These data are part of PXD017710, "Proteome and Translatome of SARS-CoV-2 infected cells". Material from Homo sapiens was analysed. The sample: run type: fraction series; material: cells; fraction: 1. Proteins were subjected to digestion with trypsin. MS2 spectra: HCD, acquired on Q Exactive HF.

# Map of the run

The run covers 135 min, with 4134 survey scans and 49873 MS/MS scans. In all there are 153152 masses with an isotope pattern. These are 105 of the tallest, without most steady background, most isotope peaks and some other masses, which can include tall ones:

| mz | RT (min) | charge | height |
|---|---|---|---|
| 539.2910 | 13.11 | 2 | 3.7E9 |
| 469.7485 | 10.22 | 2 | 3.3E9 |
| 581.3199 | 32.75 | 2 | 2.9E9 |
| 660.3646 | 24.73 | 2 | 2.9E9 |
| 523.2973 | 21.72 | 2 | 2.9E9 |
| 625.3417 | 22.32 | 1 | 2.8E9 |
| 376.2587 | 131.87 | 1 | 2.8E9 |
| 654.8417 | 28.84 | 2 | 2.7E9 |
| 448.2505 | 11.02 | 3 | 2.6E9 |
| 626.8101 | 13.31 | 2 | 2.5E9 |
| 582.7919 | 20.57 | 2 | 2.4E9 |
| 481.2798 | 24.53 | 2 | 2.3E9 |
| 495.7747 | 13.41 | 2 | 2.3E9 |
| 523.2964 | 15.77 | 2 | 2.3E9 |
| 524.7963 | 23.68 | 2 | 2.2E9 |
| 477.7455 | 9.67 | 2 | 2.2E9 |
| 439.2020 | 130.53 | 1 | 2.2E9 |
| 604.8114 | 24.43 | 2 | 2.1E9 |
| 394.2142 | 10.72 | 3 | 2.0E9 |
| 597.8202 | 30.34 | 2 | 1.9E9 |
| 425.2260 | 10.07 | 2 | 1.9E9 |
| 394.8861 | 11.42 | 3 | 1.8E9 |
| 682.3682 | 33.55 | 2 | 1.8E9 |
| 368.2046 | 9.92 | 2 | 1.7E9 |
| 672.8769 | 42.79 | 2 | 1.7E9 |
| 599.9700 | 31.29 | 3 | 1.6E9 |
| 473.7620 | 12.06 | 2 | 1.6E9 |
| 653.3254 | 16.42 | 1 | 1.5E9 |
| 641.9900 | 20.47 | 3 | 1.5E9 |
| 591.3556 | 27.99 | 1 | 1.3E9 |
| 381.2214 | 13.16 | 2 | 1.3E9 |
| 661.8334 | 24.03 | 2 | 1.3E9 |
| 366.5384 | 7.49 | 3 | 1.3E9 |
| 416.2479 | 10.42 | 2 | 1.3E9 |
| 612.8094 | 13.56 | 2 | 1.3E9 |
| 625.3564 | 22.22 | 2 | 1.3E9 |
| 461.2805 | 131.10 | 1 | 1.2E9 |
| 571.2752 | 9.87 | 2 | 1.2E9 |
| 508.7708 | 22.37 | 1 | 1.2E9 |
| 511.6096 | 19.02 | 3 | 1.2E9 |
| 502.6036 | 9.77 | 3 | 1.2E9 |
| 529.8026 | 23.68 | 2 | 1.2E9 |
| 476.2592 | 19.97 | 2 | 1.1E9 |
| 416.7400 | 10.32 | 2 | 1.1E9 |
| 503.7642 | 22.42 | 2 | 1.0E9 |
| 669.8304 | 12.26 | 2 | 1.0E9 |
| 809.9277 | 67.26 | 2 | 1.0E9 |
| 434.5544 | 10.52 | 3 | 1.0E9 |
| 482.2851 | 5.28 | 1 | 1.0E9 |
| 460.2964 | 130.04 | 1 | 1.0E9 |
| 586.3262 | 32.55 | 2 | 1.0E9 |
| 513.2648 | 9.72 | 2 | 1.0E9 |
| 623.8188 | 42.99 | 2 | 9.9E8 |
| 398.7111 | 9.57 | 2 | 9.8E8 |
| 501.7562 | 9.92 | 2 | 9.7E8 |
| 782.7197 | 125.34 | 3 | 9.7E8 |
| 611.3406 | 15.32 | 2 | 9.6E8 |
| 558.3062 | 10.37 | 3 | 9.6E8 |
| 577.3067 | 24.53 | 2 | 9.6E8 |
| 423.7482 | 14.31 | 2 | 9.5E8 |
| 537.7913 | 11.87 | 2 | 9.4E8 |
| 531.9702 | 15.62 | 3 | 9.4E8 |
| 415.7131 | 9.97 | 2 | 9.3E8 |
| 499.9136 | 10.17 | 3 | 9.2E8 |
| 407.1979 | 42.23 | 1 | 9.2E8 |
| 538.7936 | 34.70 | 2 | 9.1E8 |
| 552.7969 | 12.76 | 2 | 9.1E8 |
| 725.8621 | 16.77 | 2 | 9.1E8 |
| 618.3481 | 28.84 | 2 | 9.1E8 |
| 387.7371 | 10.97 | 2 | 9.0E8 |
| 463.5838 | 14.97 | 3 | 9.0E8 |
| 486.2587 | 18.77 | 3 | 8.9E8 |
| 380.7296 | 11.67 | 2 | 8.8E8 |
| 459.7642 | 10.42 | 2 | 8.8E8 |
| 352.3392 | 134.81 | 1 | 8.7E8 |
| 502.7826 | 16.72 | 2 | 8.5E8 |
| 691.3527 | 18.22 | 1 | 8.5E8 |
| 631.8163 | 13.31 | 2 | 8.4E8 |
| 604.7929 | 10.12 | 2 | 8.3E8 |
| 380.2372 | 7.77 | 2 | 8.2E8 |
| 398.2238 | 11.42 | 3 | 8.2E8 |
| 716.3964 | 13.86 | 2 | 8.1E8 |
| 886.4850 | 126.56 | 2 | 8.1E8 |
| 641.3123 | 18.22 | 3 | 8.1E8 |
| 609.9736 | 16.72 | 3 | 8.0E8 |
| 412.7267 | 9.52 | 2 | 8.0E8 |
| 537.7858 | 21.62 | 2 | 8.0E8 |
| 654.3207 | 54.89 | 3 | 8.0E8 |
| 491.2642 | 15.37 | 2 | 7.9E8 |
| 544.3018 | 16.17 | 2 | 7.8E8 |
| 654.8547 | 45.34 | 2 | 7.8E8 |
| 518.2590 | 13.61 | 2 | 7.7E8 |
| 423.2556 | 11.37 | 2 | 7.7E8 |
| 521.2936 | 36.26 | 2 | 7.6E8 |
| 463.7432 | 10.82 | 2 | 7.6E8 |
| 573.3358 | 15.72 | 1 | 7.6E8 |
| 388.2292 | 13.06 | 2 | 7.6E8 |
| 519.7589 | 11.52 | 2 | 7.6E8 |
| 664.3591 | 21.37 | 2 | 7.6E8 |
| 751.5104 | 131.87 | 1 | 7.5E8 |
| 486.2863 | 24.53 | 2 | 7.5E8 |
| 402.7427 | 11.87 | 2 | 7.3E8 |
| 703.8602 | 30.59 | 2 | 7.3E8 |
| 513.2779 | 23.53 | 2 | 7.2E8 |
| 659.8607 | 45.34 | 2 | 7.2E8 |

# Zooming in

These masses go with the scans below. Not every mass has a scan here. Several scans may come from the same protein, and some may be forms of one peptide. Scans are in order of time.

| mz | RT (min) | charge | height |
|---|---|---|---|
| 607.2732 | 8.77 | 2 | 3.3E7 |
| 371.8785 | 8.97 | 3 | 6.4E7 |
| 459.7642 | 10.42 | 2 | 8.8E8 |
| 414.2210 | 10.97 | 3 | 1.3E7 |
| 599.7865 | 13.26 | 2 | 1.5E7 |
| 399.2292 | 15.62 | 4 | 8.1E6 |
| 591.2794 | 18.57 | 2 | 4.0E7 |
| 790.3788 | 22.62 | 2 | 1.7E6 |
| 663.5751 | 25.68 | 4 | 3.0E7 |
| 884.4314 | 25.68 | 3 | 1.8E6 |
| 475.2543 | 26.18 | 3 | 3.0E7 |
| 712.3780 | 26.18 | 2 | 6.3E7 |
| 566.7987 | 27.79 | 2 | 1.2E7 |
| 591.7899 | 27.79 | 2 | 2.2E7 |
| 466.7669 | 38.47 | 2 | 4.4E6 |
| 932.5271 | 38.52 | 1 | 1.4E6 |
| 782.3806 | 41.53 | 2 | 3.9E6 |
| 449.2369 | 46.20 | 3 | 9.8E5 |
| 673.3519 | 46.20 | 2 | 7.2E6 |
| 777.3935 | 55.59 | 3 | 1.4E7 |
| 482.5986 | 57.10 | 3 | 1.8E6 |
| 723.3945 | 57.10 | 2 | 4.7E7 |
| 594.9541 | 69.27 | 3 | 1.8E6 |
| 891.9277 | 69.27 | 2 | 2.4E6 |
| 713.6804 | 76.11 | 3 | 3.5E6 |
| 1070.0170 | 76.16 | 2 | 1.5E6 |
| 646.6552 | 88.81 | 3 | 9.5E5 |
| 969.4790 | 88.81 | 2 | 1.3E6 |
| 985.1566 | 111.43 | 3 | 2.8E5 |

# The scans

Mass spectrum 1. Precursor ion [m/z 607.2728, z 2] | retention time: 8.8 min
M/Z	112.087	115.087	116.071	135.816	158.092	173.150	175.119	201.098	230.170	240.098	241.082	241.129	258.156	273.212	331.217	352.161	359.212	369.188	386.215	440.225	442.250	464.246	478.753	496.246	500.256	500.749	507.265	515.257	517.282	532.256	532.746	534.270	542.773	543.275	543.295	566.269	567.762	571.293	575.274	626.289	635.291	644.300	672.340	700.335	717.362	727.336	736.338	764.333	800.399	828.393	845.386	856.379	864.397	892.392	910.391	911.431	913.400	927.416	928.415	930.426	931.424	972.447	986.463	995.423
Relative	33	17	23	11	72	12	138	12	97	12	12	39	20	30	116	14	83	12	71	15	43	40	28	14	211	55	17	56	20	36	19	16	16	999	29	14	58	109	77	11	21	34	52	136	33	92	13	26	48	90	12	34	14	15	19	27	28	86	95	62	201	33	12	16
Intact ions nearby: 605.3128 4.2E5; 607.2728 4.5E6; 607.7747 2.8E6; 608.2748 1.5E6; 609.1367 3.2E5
What each peak is: 175.119 y1, 700.335 b4-64, 331.217 a1, 571.293 b3-64, 230.170 whole tag, 828.393 b5-64, 359.212 b1, 575.274 precursor-64(2+), 158.092 y1-17, 386.215 y3-64, 515.257 y4-64, 442.250 b2-64, 644.300 y5-64, 112.087 immonium R-17, 764.333 b4, 635.291 b3, 258.156 y2-64, 892.392 b5, 864.397 a5, 736.338 a4
Candidate sequences:
#1 (tmt)-EM(ox)EEQM(ox)R (probable, 90%)

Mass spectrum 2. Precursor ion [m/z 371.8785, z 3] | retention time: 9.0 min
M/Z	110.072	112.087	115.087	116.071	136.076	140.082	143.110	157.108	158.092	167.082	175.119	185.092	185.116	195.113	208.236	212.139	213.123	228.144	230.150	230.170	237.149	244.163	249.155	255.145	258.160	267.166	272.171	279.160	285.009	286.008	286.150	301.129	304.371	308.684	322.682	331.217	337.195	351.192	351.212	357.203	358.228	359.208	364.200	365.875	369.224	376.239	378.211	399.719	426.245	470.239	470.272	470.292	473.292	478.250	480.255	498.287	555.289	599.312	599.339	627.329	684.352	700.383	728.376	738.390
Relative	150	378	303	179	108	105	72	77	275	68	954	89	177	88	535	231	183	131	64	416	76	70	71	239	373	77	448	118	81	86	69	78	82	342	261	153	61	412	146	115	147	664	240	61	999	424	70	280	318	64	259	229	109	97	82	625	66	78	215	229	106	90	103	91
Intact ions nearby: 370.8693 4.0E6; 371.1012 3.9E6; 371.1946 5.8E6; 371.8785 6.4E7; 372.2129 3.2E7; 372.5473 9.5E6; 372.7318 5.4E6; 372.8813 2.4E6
What each peak is: 369.224 y3, 175.119 y1, 498.287 b2-17, 272.171 y2, 230.170 whole tag, 112.087 immonium R-17, 258.160 b2(2+), 158.092 y1-17, 322.682 b3(2+), 470.272 y4, 364.200 b4-18(2+), 255.145 y2-17, 627.329 b3-17, 185.116 y3(2+), 331.217 a1, 351.212 y3-18, 728.376 b4-17, 738.390 y6-17, 195.113 internal PP, 599.312 y5, 157.108 y1-18, 249.155 b2-18(2+), 378.211 y6(2+), 286.150 internal RE, 365.875 precursor-18(3+)
Candidate sequences:
#1 (tmt)-ERETPPR (confident, 99%)

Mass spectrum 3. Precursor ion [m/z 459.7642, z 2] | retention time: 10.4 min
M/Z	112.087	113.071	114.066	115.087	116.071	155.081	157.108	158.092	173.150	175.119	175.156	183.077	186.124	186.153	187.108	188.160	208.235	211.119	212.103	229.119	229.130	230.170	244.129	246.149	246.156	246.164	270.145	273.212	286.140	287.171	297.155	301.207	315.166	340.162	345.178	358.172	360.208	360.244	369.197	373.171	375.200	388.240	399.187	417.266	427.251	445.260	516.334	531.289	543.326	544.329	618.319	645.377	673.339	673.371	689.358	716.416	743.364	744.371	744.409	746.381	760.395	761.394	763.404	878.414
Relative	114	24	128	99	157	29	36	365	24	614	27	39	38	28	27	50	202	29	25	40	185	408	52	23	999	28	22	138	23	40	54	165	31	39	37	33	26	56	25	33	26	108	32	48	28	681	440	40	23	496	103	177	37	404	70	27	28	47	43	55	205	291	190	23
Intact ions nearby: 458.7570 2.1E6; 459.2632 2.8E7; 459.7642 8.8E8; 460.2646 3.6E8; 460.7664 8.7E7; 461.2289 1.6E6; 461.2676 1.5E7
What each peak is: 246.156 y2, 445.260 b3, 175.119 y1, 544.329 b4, 516.334 a4, 230.170 whole tag, 673.371 b5, 158.092 y1-17, 229.130 y2-17, 645.377 a5, 301.207 b1, 273.212 a1, 112.087 immonium R-17, 388.240 b2, 618.319 y6, 360.244 a2, 244.129 internal SGV, 417.266 a3, 744.409 b6, 229.119 internal VE, 531.289 y5, 157.108 y1-18, 358.172 y3-17, 373.171 internal SGVE, 427.251 b3-18, 716.416 a6, 375.200 y3, 286.140 internal GVE
Candidate sequences:
#1 (tmt)-ASGVEAR (confident, 99%)

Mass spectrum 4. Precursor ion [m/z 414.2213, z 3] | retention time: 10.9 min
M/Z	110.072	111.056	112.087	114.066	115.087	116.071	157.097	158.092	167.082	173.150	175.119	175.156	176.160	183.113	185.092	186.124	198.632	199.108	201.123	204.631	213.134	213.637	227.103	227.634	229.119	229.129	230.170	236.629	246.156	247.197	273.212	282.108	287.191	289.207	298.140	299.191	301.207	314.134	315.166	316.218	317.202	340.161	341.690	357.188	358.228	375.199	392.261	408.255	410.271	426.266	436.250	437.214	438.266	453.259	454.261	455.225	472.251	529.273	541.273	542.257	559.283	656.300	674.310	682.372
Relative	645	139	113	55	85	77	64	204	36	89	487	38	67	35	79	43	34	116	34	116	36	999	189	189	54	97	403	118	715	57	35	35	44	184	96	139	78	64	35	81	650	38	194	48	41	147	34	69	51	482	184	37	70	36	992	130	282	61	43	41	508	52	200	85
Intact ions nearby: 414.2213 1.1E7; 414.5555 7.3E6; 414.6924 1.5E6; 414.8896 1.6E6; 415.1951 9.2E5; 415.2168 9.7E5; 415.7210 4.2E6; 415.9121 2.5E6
What each peak is: 454.261 b2, 246.156 y2, 317.202 b1, 110.072 immonium H, 559.283 y5, 175.119 y1, 426.266 a2, 230.170 whole tag, 472.251 y4, 158.092 y1-17, 674.310 y6, 341.690 b4(2+), 227.634 b2(2+), 227.103 internal PE, 289.207 a1, 436.250 b2-18, 375.199 y3, 455.225 y4-17, 236.629 y4(2+), 199.108 internal PE-28, 112.087 immonium R-17, 229.129 y2-17, 298.140 internal PEA, 682.372 b4, 185.092 internal SP, 157.097 internal SP-28, 314.134 internal SPE, 229.119 internal LD, 656.300 y6-18, 357.188 y3-18, 541.273 y5-18, 542.257 y5-17, 167.082 internal SP-18, 201.123 internal LD-28
Candidate sequences:
#1 (tmt)-SHLDSPEAR (confident, 99%)

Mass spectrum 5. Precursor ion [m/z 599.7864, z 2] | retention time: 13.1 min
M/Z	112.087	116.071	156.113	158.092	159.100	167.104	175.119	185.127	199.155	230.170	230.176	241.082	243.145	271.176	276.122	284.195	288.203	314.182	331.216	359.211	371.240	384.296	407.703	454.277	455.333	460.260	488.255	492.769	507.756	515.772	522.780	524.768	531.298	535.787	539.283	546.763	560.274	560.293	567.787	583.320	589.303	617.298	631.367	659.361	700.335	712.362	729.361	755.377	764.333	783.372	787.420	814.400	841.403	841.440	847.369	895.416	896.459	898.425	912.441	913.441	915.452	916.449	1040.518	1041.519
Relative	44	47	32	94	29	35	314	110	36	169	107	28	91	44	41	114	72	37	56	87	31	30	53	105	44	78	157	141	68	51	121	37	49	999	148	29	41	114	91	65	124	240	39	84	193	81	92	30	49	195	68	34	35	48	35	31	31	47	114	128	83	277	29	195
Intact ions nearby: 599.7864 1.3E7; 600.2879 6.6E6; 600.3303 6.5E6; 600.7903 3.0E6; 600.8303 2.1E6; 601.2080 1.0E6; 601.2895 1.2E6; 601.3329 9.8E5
What each peak is: 175.119 y1, 617.298 b3, 700.335 b4-64, 230.170 whole tag, 488.255 b2, 589.303 a3, 158.092 y1-17, 567.787 precursor-64(2+), 359.211 b1, 460.260 a2, 288.203 y2, 331.216 a1, 764.333 b4, 271.176 y2-17, 112.087 immonium R-17, 847.369 b5-64, 371.240 y3-64
Candidate sequences:
#1 (tmt)-EEEM(ox)M(ox)IR (confident, 99%)

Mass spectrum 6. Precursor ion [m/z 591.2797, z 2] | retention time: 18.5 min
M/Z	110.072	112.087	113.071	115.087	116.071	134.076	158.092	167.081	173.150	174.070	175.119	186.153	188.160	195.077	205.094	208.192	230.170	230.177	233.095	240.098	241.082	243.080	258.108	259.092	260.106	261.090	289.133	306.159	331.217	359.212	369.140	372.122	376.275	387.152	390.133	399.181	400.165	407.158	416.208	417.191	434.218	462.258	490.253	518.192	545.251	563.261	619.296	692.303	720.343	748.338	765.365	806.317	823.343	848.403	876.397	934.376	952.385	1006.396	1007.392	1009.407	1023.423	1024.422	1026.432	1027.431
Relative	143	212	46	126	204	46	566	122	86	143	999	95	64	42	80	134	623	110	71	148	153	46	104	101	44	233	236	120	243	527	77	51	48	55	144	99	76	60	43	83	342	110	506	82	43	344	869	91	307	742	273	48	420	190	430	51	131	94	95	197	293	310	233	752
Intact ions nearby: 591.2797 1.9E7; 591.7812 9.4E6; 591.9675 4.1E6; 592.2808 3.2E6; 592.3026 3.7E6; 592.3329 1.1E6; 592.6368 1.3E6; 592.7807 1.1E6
What each peak is: 175.119 y1, 619.296 b3, 748.338 b4, 230.170 whole tag, 158.092 y1-17, 359.212 b1, 490.253 b2, 876.397 b5, 823.343 y6, 563.261 y4, 434.218 y3, 720.343 a4, 331.217 a1, 289.133 y2-17, 261.090 internal ME, 112.087 immonium R-17, 848.403 a5, 241.082 internal EE-18, 240.098 internal EQ-18, 390.133 internal MEE, 306.159 y2, 462.258 a2, 258.108 internal EQ, 259.092 internal EE, 692.303 y5, 417.191 y3-17, 518.192 internal MEEQ, 369.140 internal EEQ-18, 233.095 internal ME-28, 387.152 internal EEQ, 372.122 internal MEE-18, 806.317 y6-17, 243.080 internal ME-18, 260.106 internal QM, 416.208 y3-18, 545.251 y4-18
Candidate sequences:
#1 (tmt)-EMEEQMR (confident, 99%)

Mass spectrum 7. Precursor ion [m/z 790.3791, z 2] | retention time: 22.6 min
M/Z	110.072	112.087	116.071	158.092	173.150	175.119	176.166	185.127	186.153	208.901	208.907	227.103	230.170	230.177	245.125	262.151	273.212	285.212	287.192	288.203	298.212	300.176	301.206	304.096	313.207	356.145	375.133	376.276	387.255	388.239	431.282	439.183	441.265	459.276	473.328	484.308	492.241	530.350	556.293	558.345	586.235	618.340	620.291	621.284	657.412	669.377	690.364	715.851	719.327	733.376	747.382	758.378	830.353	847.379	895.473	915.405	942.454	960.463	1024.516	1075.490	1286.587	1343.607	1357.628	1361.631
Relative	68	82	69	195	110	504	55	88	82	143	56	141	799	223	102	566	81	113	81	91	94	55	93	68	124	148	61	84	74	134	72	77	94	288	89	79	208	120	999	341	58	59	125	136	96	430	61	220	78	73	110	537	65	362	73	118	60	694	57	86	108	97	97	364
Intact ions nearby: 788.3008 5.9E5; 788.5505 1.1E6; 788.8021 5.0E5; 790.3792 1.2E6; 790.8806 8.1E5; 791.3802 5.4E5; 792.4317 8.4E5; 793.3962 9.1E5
What each peak is: 556.293 b3-64, 230.170 whole tag, 960.463 y8, 262.151 y2, 758.378 precursor-64(2+), 175.119 y1, 669.377 b4-64, 847.379 y7, 492.241 y4, 158.092 y1-17, 356.145 internal PEE, 621.284 y5, 620.291 b3, 245.125 y2-17, 441.265 b2-64, 1075.490 y9, 112.087 immonium R-17, 895.473 b6-64, 733.376 b4, 830.353 y7-17, 586.235 internal PEETE, 1024.516 b7-64
Candidate sequences:
#1 (tmt)-M(ox)QDIPEETESR (confident, 99%)

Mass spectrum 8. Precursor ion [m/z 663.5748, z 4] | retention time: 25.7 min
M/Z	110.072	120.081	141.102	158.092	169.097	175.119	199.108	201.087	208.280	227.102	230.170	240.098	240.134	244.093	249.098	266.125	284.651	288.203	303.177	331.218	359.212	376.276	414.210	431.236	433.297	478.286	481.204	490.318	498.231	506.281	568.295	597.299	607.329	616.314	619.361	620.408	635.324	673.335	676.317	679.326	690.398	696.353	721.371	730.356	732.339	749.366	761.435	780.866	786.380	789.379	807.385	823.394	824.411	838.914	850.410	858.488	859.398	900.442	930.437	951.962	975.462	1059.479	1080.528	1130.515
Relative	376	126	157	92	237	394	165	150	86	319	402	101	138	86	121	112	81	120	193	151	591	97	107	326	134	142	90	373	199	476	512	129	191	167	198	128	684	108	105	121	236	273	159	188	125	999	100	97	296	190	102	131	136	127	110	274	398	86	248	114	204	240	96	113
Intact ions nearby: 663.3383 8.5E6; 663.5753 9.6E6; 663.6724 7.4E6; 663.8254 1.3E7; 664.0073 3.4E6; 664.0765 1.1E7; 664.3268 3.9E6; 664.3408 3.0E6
What each peak is: 749.366 b4, 635.324 b3, 359.212 b1, 568.295 y4, 506.281 b2, 230.170 whole tag, 175.119 y1, 110.072 immonium H, 431.236 y3, 227.102 internal PE, 786.380 b11(2+), 696.353 y5, 975.462 b6, 498.231 internal PRED, 303.177 y2, 607.329 a3, 789.379 y12(2+), 199.108 internal PE-28, 721.371 a4, 331.218 a1, 478.286 a2, 824.411 y6, 838.914 y13(2+), 120.081 immonium F, 732.339 b4-17, 679.326 y5-17, 951.962 y15(2+), 266.125 internal QH, 850.410 b12(2+), 414.210 y3-17, 807.385 y6-17, 780.866 y12-17(2+), 1080.528 y8, 158.092 y1-17, 244.093 internal EN, 284.651 y4(2+)
Candidate sequences:
#1 (tmt)-EFENPEVPREDQQQQHQQR (confident, 99%)
Likely co-fragmented peptide: (tmt)-EAGEGGEAEAPAAEGGK(tmt), charge 3, m/z 663.34; its peaks: 376.276 y1, 433.297 y2, 490.318 y3, 616.314 b4, 619.361 y4, 673.335 b5, 690.398 y5, 730.356 b6, 761.435 y6, 858.488 y7, 859.398 b7, 930.437 b8, 1059.479 b9, 1130.515 b10

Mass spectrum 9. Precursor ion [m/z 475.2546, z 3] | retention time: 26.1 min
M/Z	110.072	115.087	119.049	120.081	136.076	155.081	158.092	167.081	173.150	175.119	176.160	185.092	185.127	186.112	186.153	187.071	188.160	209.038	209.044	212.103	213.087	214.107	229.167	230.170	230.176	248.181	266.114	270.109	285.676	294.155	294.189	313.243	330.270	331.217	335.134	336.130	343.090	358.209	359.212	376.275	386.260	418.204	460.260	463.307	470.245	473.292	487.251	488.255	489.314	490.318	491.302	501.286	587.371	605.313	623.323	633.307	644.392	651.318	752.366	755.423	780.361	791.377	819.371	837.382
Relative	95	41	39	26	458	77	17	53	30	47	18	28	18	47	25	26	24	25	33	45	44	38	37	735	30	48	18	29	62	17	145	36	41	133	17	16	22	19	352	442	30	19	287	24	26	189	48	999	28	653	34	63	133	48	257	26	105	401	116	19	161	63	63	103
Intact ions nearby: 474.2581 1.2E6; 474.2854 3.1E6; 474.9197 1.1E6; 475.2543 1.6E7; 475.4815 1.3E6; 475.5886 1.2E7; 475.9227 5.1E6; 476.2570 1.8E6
What each peak is: 488.255 b2, 230.170 whole tag, 490.318 y2, 136.076 immonium Y, 376.275 y1, 651.318 b3, 359.212 b1, 460.260 a2, 623.323 a3, 473.292 y2-17, 780.361 b4, 294.189 y3(2+), 331.217 a1, 587.371 y3, 752.366 a4, 644.392 y4, 837.382 b5, 155.081 internal GP, 819.371 b5-18, 285.676 y3-17(2+), 212.103 internal PN, 187.071 internal EG, 633.307 b3-18, 470.245 b2-18, 755.423 y5-18
Candidate sequences:
#1 (tmt)-EEYEGPNK(tmt) (confident, 99%)

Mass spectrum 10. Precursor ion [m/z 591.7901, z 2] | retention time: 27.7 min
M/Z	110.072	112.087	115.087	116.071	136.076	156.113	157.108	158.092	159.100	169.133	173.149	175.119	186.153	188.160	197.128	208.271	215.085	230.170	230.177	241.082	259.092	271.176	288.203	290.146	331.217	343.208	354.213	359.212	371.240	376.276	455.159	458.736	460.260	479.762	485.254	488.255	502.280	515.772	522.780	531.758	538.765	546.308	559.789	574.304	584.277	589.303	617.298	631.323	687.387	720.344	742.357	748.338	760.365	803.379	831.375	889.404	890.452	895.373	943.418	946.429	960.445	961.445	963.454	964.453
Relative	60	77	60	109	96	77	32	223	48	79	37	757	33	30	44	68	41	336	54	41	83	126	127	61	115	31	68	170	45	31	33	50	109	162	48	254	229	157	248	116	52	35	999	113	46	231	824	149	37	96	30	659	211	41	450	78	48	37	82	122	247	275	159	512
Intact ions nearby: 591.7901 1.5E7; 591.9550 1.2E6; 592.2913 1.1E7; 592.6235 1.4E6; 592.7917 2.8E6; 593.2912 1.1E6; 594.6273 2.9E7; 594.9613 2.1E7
Compared with scan 5, the neutral mass is about 15.99 Da lighter. Shared peaks include that scan's b1, b2, b3, y1 and y2. Shifted by that mass: scan 5's b4 to 748.338.
What each peak is: 559.789 precursor-64(2+), 617.298 b3, 175.119 y1, 748.338 b4, 831.375 b5-64, 230.170 whole tag, 488.255 b2, 589.303 a3, 502.280 y4-64, 158.092 y1-17, 760.365 y6-64, 359.212 b1, 631.323 y5-64, 288.203 y2, 271.176 y2-17, 331.217 a1, 460.260 a2, 720.344 a4, 112.087 immonium R-17, 371.240 y3-64, 895.373 b5, 157.108 y1-18
Candidate sequences:
#1 (tmt)-EEEMM(ox)IR (probable, 90%)
#2 (tmt)-EEEM(ox)MIR (unlikely, 5%)

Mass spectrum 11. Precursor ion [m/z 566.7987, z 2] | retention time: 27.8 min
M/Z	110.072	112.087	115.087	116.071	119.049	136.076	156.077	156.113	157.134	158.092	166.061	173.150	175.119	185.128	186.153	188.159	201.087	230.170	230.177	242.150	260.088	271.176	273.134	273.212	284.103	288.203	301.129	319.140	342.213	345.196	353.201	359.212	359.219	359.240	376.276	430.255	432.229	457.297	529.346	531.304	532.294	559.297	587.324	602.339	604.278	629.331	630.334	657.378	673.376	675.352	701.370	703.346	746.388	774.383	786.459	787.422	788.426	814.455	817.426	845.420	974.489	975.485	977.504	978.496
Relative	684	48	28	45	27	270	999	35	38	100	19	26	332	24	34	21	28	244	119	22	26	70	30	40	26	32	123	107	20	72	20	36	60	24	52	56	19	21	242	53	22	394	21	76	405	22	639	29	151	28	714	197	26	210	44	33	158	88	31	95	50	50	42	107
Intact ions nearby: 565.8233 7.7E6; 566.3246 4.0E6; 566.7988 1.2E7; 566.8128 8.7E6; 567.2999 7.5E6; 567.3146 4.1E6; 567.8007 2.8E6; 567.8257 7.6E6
What each peak is: 156.077 y1, 701.370 b5, 110.072 immonium H, 630.334 b4, 559.297 b3, 136.076 immonium Y, 230.170 whole tag, 774.383 y7, 703.346 y6, 673.376 a5, 301.129 y2-18, 319.140 y2, 814.455 b6, 602.339 a4, 430.255 b2, 531.304 a3, 786.459 a6, 977.504 b7, 157.134 internal AI-28, 359.212 b1, 201.087 internal AE, 185.128 internal AI, 432.229 y3
Candidate sequences:
#1 (tmt)-EAEAAIYH (confident, 99%)

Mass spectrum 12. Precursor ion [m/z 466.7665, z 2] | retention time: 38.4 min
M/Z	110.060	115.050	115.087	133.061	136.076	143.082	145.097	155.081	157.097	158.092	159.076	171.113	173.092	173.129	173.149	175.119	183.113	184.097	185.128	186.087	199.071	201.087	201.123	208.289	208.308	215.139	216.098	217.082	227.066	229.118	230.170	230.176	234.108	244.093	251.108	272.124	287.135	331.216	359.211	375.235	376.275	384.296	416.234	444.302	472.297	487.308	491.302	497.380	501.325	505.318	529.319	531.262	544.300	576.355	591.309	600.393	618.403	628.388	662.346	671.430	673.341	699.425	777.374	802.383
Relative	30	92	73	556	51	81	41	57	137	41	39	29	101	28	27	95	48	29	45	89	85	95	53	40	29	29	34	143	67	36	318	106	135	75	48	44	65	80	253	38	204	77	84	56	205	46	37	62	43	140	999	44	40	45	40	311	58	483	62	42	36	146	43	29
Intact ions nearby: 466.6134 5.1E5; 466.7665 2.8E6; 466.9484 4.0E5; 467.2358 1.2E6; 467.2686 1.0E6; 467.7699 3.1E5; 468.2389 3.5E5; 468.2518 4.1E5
What each peak is: 529.319 b3, 133.061 y1, 628.388 b4, 230.170 whole tag, 600.393 a4, 359.211 b1, 472.297 b2, 699.425 b5, 217.082 y2-17, 157.097 internal GV, 234.108 y2, 173.092 internal AT, 115.050 y1-18, 331.216 a1, 287.135 y3-18, 155.081 internal AT-18, 444.302 a2, 501.325 a3, 671.430 a5, 145.097 internal AT-28, 216.098 y2-18, 171.113 internal LG
Candidate sequences:
#1 (tmt)-ELGVATN (confident, 99%)

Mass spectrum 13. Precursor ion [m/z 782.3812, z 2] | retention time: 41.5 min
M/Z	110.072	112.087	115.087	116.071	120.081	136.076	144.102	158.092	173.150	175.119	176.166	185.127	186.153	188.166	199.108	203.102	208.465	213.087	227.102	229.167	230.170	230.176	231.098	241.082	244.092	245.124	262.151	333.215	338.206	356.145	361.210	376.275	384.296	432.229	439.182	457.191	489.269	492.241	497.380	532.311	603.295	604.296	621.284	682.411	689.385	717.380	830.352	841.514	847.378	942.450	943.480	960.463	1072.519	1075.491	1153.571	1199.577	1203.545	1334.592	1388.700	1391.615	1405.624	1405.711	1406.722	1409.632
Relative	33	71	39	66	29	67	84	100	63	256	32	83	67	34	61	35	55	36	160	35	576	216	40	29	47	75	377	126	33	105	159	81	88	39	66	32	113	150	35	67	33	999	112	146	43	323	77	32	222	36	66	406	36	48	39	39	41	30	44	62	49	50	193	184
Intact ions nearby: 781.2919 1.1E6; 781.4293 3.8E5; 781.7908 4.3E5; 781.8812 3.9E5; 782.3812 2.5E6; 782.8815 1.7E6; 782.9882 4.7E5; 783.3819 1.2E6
Against scan 7, the neutral mass is about 16.00 Da lighter. Recurring here: scan 7's y1, y2, y4, y5, y7, y8 and y9. Moved by the same mass: that scan's b3 to 604.296, b4 to 717.380.
What each peak is: 604.296 b3, 230.170 whole tag, 960.463 y8, 262.151 y2, 717.380 b4, 175.119 y1, 847.378 y7, 227.102 internal PE, 361.210 b1, 492.241 y4, 333.215 a1, 489.269 b2, 621.284 y5, 356.145 internal PEE, 158.092 y1-17, 830.352 y7-17, 245.124 y2-17, 112.087 immonium R-17, 943.480 b6, 199.108 internal PE-28, 1075.491 y9, 244.092 internal QD, 689.385 a4, 1203.545 y10, 231.098 internal ET, 213.087 internal ET-18, 942.450 y8-18, 1072.519 b7, 203.102 internal ET-28, 457.191 internal PEET
Candidate sequences:
#1 (tmt)-MQDIPEETESR (confident, 99%)

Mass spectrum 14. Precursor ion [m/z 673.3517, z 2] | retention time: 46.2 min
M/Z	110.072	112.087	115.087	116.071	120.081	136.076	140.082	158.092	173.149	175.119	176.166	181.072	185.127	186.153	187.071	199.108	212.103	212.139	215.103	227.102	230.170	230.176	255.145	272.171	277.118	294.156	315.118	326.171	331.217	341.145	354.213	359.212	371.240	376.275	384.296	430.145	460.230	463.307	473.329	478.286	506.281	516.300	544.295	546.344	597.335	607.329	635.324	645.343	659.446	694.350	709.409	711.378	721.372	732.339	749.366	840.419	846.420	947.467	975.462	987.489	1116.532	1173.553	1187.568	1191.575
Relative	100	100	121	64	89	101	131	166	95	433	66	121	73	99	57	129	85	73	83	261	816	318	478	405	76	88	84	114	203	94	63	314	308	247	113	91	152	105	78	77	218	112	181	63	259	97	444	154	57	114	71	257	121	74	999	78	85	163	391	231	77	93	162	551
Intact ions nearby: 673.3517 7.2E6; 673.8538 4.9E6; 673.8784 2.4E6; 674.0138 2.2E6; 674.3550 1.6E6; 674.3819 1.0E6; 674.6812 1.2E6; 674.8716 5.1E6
Against scan 8, this peptide measures about 1305.58 Da lighter. Recurring here: that scan's b1, b2, b3, b4, b6 and y1.
What each peak is: 749.366 b4, 230.170 whole tag, 255.145 y2-17, 635.324 b3, 175.119 y1, 272.171 y2, 975.462 b6, 359.212 b1, 371.240 y3, 227.102 internal PE, 597.335 y5, 711.378 y6, 987.489 y8, 506.281 b2, 331.217 a1, 158.092 y1-17, 947.467 a6, 199.108 internal PE-28, 721.372 a4, 326.171 internal PEV, 694.350 y6-17, 112.087 immonium R-17, 607.329 a3, 341.145 internal ENP, 120.081 immonium F, 212.103 internal NP, 846.420 b5, 840.419 y7, 478.286 a2, 277.118 internal FE, 732.339 b4-17, 354.213 y3-17
Candidate sequences:
#1 (tmt)-EFENPEVPR (confident, 99%)

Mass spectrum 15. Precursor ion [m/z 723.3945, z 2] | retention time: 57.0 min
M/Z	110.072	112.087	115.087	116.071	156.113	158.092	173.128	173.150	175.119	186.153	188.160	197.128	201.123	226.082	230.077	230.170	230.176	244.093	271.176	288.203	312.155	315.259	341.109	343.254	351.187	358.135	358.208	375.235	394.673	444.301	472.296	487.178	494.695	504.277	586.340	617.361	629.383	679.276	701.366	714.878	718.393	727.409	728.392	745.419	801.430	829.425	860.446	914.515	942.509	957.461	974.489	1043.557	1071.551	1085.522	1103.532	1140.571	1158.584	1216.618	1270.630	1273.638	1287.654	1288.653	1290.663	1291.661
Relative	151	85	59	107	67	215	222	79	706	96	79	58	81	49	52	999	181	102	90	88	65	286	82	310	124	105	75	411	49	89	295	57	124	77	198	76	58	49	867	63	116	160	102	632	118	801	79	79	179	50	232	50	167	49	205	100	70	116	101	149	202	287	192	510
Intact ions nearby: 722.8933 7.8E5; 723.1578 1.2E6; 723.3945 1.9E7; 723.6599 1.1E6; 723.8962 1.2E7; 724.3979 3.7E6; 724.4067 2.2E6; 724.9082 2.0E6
What each peak is: 230.170 whole tag, 701.366 b4, 829.425 b5, 175.119 y1, 745.419 y6, 375.235 y3, 343.254 b1, 472.296 b2, 315.259 a1, 974.489 y8, 173.128 internal SL-28, 158.092 y1-17, 1103.532 y9, 586.340 b3, 942.509 b6, 1071.551 b7, 727.409 y6-18, 801.430 a5, 358.135 internal NDQ, 244.093 internal EN, 728.392 y6-17, 1140.571 b8-18, 271.176 y2-17, 444.301 a2, 288.203 y2, 112.087 immonium R-17, 201.123 internal SL, 860.446 y7, 914.515 a6, 504.277 y4, 617.361 y5, 358.208 y3-17, 1158.584 b8, 714.878 precursor-17(2+), 487.178 internal ENDQ, 230.077 internal ND, 1043.557 a7, 957.461 y8-17, 1085.522 y9-18, 226.082 internal EN-18
Candidate sequences:
#1 (tmt)-LENDQIESLR (confident, 99%)

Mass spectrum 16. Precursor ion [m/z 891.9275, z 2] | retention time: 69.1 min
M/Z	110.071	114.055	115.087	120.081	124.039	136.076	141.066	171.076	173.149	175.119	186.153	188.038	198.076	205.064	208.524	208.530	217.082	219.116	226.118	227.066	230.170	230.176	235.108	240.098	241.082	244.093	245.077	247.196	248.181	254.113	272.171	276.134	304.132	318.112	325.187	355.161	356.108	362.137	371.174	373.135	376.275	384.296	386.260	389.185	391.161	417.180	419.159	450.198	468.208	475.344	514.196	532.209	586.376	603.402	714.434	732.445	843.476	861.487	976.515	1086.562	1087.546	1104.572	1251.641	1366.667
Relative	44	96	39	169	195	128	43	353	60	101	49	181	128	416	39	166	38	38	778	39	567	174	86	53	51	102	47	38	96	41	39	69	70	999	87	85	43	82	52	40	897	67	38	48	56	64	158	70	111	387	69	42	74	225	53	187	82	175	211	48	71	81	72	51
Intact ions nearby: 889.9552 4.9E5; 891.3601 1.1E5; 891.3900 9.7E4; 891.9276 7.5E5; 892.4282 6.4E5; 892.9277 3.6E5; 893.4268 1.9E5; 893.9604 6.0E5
What each peak is: 318.112 b3, 376.275 y1, 230.170 whole tag, 205.064 internal GM(ox), 475.344 y2, 171.076 b2, 603.402 y3, 976.515 y6, 732.445 y4, 861.487 y5, 120.081 immonium F, 419.159 internal GM(ox)VD, 468.208 b5-64, 244.093 internal QD, 114.055 b1, 843.476 y5-18, 362.137 internal M(ox)VD, 1104.572 y7, 586.376 y3-17, 1251.641 y8, 1087.546 y7-17, 304.132 internal GM(ox)V, 276.134 internal FQ, 514.196 b5-18, 417.180 b4, 391.161 internal DFQ, 714.434 y4-18, 1366.667 y9, 1086.562 y7-18, 389.185 a4, 245.077 internal DE, 532.209 b5, 254.113 b3-64, 373.135 internal QDE, 227.066 internal DE-18, 217.082 internal DE-28
Candidate sequences:
#1 (ac)-AGM(ox)VDFQDEEQVK(tmt) (confident, 99%)

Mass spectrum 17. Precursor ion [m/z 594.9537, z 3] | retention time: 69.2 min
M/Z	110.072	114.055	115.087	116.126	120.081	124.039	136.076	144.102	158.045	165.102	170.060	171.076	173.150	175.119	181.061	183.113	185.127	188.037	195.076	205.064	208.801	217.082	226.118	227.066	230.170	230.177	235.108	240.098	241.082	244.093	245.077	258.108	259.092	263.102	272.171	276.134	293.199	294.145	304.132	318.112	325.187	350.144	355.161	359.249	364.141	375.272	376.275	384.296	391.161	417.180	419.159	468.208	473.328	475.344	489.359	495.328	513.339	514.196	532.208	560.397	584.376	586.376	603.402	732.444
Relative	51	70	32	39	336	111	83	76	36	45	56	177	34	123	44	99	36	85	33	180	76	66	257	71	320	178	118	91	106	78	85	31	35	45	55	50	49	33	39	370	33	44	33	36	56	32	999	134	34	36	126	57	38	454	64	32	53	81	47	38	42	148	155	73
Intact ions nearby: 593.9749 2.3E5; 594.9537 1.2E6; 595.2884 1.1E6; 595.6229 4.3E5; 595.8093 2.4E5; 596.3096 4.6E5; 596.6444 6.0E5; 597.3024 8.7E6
The same neutral mass as scan 16, in a different charge state and at about the same time. The peaks in common include that scan's b2, b3, b4, b5, y1, y2, y3 and y4.
What each peak is: 376.275 y1, 475.344 y2, 318.112 b3, 120.081 immonium F, 230.170 whole tag, 205.064 internal GM(ox), 171.076 b2, 603.402 y3, 586.376 y3-17, 419.159 internal GM(ox)VD, 235.108 internal DF-28, 241.082 internal EE-18, 240.098 internal EQ-18, 245.077 internal DE, 514.196 b5-18, 244.093 internal QD, 732.444 y4, 227.066 internal DE-18, 114.055 b1, 217.082 internal DE-28, 468.208 b5-64, 276.134 internal FQ, 532.208 b5, 263.102 internal DF, 304.132 internal GM(ox)V, 359.249 y1-17, 417.180 b4, 259.092 internal EE, 391.161 internal DFQ, 258.108 internal EQ
Candidate sequences:
#1 (ac)-AGM(ox)VDFQDEEQVK(tmt) (confident, 99%)

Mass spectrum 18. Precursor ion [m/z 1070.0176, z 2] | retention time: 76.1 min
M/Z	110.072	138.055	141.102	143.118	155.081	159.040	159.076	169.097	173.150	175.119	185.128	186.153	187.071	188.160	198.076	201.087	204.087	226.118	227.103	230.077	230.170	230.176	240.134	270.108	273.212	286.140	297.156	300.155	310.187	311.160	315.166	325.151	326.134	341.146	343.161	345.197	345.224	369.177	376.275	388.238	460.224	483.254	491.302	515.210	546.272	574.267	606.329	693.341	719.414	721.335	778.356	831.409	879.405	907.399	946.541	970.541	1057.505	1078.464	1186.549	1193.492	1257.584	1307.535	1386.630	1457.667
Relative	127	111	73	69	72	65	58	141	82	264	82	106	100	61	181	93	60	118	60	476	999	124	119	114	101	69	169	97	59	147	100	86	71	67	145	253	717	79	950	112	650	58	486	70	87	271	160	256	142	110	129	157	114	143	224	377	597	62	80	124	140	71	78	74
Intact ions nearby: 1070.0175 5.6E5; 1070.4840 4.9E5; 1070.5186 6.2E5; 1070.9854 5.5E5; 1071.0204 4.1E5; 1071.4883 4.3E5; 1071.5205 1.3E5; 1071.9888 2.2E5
What each peak is: 230.170 whole tag, 376.275 y1, 460.224 b2, 491.302 y2, 230.077 internal DGG, 574.267 b3, 693.341 a4, 345.197 b1, 946.541 y7, 606.329 y3, 831.409 y14-18(2+), 343.161 internal DGGI, 907.399 b6, 719.414 y4, 778.356 b5, 1193.492 b9, 879.405 a6, 721.335 b4, 546.272 a3, 1307.535 b11, 1078.464 b8
Candidate sequences:
#1 (tmt)-DDNFGEGNDGGILDDK(tmt) (confident, 99%)

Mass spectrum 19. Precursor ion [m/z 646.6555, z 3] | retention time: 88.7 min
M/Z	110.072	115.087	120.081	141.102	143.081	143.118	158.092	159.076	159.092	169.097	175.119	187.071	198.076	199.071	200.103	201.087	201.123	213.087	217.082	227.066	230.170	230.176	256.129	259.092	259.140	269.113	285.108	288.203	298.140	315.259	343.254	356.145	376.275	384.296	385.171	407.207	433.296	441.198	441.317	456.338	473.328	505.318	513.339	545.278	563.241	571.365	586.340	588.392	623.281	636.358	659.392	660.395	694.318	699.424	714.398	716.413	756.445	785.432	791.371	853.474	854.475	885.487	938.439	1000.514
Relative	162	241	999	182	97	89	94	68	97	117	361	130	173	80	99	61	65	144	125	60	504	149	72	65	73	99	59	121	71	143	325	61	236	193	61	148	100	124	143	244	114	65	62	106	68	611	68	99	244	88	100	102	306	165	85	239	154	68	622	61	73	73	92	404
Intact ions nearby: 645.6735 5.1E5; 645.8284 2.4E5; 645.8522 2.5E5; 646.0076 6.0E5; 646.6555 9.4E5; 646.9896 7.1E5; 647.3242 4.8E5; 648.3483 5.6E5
What each peak is: 120.081 immonium F, 791.371 y7, 571.365 b3, 230.170 whole tag, 1000.514 b7, 175.119 y1, 343.254 b1, 694.318 y6, 623.281 y5, 456.338 b2, 141.102 internal PA-28, 699.424 b4, 756.445 b5, 407.207 y3, 315.259 a1, 187.071 internal GE, 217.082 internal SE, 169.097 internal PA, 158.092 y1-17, 938.439 y8, 199.071 internal SE-18, 885.487 b6, 259.140 y2-17, 256.129 internal PAS, 159.076 internal AS, 385.171 internal PASE
Candidate sequences:
#1 (tmt)-ILDQGEDFPASEMTR (confident, 99%)

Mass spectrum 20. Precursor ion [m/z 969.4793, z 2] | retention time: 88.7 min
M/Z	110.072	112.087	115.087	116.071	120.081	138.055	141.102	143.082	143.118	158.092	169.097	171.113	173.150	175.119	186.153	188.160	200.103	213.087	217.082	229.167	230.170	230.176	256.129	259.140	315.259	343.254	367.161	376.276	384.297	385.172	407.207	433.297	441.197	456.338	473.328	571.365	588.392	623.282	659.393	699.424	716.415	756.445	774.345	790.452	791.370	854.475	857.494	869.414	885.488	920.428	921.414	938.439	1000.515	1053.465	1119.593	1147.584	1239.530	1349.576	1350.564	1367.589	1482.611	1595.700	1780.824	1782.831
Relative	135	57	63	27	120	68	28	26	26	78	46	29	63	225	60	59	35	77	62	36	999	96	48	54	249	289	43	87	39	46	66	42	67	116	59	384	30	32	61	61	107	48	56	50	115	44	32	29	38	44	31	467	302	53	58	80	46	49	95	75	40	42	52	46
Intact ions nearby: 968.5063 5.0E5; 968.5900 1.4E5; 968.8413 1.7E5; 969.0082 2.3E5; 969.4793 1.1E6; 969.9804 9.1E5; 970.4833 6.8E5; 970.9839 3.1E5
Same neutral mass as scan 19, in a different charge state and at about the same time. Shared peaks include scan 19's b5, b6, b7, y1, y3, y5, y7 and y8.
What each peak is: 230.170 whole tag, 938.439 y8, 571.365 b3, 1000.515 b7, 343.254 b1, 315.259 a1, 175.119 y1, 120.081 immonium F, 456.338 b2, 791.370 y7, 1350.564 y12-17, 1147.584 b8, 158.092 y1-17, 1367.589 y12, 407.207 y3, 217.082 internal SE, 699.424 b4, 1119.593 a8, 112.087 immonium R-17, 774.345 y7-17, 259.140 y2-17, 1053.465 y9, 1349.576 y12-18, 256.129 internal PAS, 756.445 b5, 169.097 internal PA, 1239.530 y11, 385.172 internal PASE, 920.428 y8-18, 1595.700 y14, 1482.611 y13, 885.488 b6, 623.282 y5, 857.494 a6, 921.414 y8-17, 141.102 internal PA-28
Candidate sequences:
#1 (tmt)-ILDQGEDFPASEMTR (confident, 99%)

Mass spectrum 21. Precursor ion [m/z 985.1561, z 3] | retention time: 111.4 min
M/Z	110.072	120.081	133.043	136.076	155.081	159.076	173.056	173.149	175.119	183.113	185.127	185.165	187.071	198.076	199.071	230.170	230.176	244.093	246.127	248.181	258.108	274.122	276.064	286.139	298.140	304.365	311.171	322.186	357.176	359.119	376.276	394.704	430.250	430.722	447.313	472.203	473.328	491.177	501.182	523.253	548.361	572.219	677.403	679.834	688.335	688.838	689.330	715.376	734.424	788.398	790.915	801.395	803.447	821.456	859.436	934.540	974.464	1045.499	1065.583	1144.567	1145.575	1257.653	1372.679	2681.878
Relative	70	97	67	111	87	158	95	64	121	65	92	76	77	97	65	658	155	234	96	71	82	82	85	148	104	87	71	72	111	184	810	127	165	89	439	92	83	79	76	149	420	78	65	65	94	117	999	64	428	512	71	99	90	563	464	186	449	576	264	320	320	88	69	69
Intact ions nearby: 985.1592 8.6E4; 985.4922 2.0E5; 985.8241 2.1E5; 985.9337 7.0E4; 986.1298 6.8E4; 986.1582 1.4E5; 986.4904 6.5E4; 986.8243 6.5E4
What each peak is: 689.330 b5, 376.276 y1, 230.170 whole tag, 1045.499 b9, 821.456 y6, 788.398 b6, 859.436 b7, 974.464 b8, 447.313 y2, 734.424 y5, 548.361 y3, 1144.567 b10, 1145.575 b10+i, 1065.583 y8, 244.093 internal DGA, 934.540 y7, 359.119 internal DGAD, 430.250 b2, 159.076 internal EG-28, 286.139 internal DVA, 357.176 internal VAN(deam)A, 246.127 internal C(cam)I-28, 173.056 internal DG, 803.447 y6-18, 1257.653 b11, 276.064 internal DC(cam), 274.122 internal C(cam)I, 258.108 internal AN(deam)A, 187.071 internal EG, 1372.679 b12, 133.043 immonium C(cam), 677.403 y4
Candidate sequences:
#1 (tmt)-AEGSDVAN(deam)AVLDGADC(cam)IMLSGETAK(tmt) (confident, 99%)

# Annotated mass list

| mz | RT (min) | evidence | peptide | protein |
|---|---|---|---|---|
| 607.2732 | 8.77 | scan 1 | (tmt)-EM(ox)EEQM(ox)R | SFPQ |
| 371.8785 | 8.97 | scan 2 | (tmt)-ERETPPR | SFPQ |
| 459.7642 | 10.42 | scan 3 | (tmt)-ASGVEAR | ERP29 |
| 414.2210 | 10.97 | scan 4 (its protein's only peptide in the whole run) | (tmt)-SHLDSPEAR | RBM42 (rests on one peptide) |
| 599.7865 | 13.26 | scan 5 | (tmt)-EEEM(ox)M(ox)IR | SFPQ |
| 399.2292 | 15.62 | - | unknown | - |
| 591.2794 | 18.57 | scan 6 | (tmt)-EMEEQMR | SFPQ |
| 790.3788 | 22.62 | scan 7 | (tmt)-M(ox)QDIPEETESR | ARHGEF2 |
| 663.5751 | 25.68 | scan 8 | (tmt)-EFENPEVPREDQQQQHQQR | RAD21 |
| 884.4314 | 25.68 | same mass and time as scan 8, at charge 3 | (tmt)-EFENPEVPREDQQQQHQQR | RAD21 |
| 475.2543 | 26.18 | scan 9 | (tmt)-EEYEGPNK(tmt) | SFPQ |
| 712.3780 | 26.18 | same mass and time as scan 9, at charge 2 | (tmt)-EEYEGPNK(tmt) | SFPQ |
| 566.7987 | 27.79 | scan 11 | (tmt)-EAEAAIYH | PKM |
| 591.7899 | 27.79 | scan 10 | (tmt)-EEEMM(ox)IR (site uncertain) | SFPQ |
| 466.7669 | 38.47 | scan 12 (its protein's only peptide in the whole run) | (tmt)-ELGVATN | MTHFD2 (rests on one peptide) |
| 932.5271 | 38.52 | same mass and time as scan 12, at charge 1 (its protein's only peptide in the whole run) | (tmt)-ELGVATN | MTHFD2 (rests on one peptide) |
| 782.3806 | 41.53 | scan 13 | (tmt)-MQDIPEETESR | ARHGEF2 |
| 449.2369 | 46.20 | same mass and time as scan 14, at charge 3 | (tmt)-EFENPEVPR | RAD21 |
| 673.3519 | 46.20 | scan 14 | (tmt)-EFENPEVPR | RAD21 |
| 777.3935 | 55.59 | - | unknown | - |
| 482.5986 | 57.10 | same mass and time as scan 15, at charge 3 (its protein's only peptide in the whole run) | (tmt)-LENDQIESLR | MARS1 (rests on one peptide) |
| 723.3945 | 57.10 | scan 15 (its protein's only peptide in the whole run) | (tmt)-LENDQIESLR | MARS1 (rests on one peptide) |
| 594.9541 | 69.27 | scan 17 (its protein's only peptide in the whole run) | (ac)-AGM(ox)VDFQDEEQVK(tmt) | COA7 (rests on one peptide) |
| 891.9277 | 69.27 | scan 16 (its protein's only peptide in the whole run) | (ac)-AGM(ox)VDFQDEEQVK(tmt) | COA7 (rests on one peptide) |
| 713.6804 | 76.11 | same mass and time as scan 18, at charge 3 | (tmt)-DDNFGEGNDGGILDDK(tmt) | RAD21 |
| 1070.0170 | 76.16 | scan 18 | (tmt)-DDNFGEGNDGGILDDK(tmt) | RAD21 |
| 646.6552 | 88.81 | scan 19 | (tmt)-ILDQGEDFPASEMTR | ERP29 |
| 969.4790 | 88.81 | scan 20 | (tmt)-ILDQGEDFPASEMTR | ERP29 |
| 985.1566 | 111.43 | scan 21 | (tmt)-AEGSDVAN(deam)AVLDGADC(cam)IMLSGETAK(tmt) | PKM |

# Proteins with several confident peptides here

- Scans 1, 2, 5, 6, 9 and 10: 4 peptides of Splicing factor, proline- and glutamine-rich (SFPQ, P23246). These scans cover residues 473-479, 575-581, 584-590 and 696-703 of its 707 residues.
- Scans 3, 19 and 20: 2 peptides of Endoplasmic reticulum resident protein 29 (ERP29, P30040). These scans cover residues 171-177 and 209-223 of its 261 residues.
- Scans 8, 14 and 18: 3 peptides of Double-strand-break repair protein rad21 homolog (RAD21, O60216). These scans cover residues 217-232 and 419-437 of its 631 residues.
- Scans 11 and 21: 2 peptides of Pyruvate kinase PKM (PKM, P14618). These scans cover residues 343-367 and 384-391 of its 531 residues.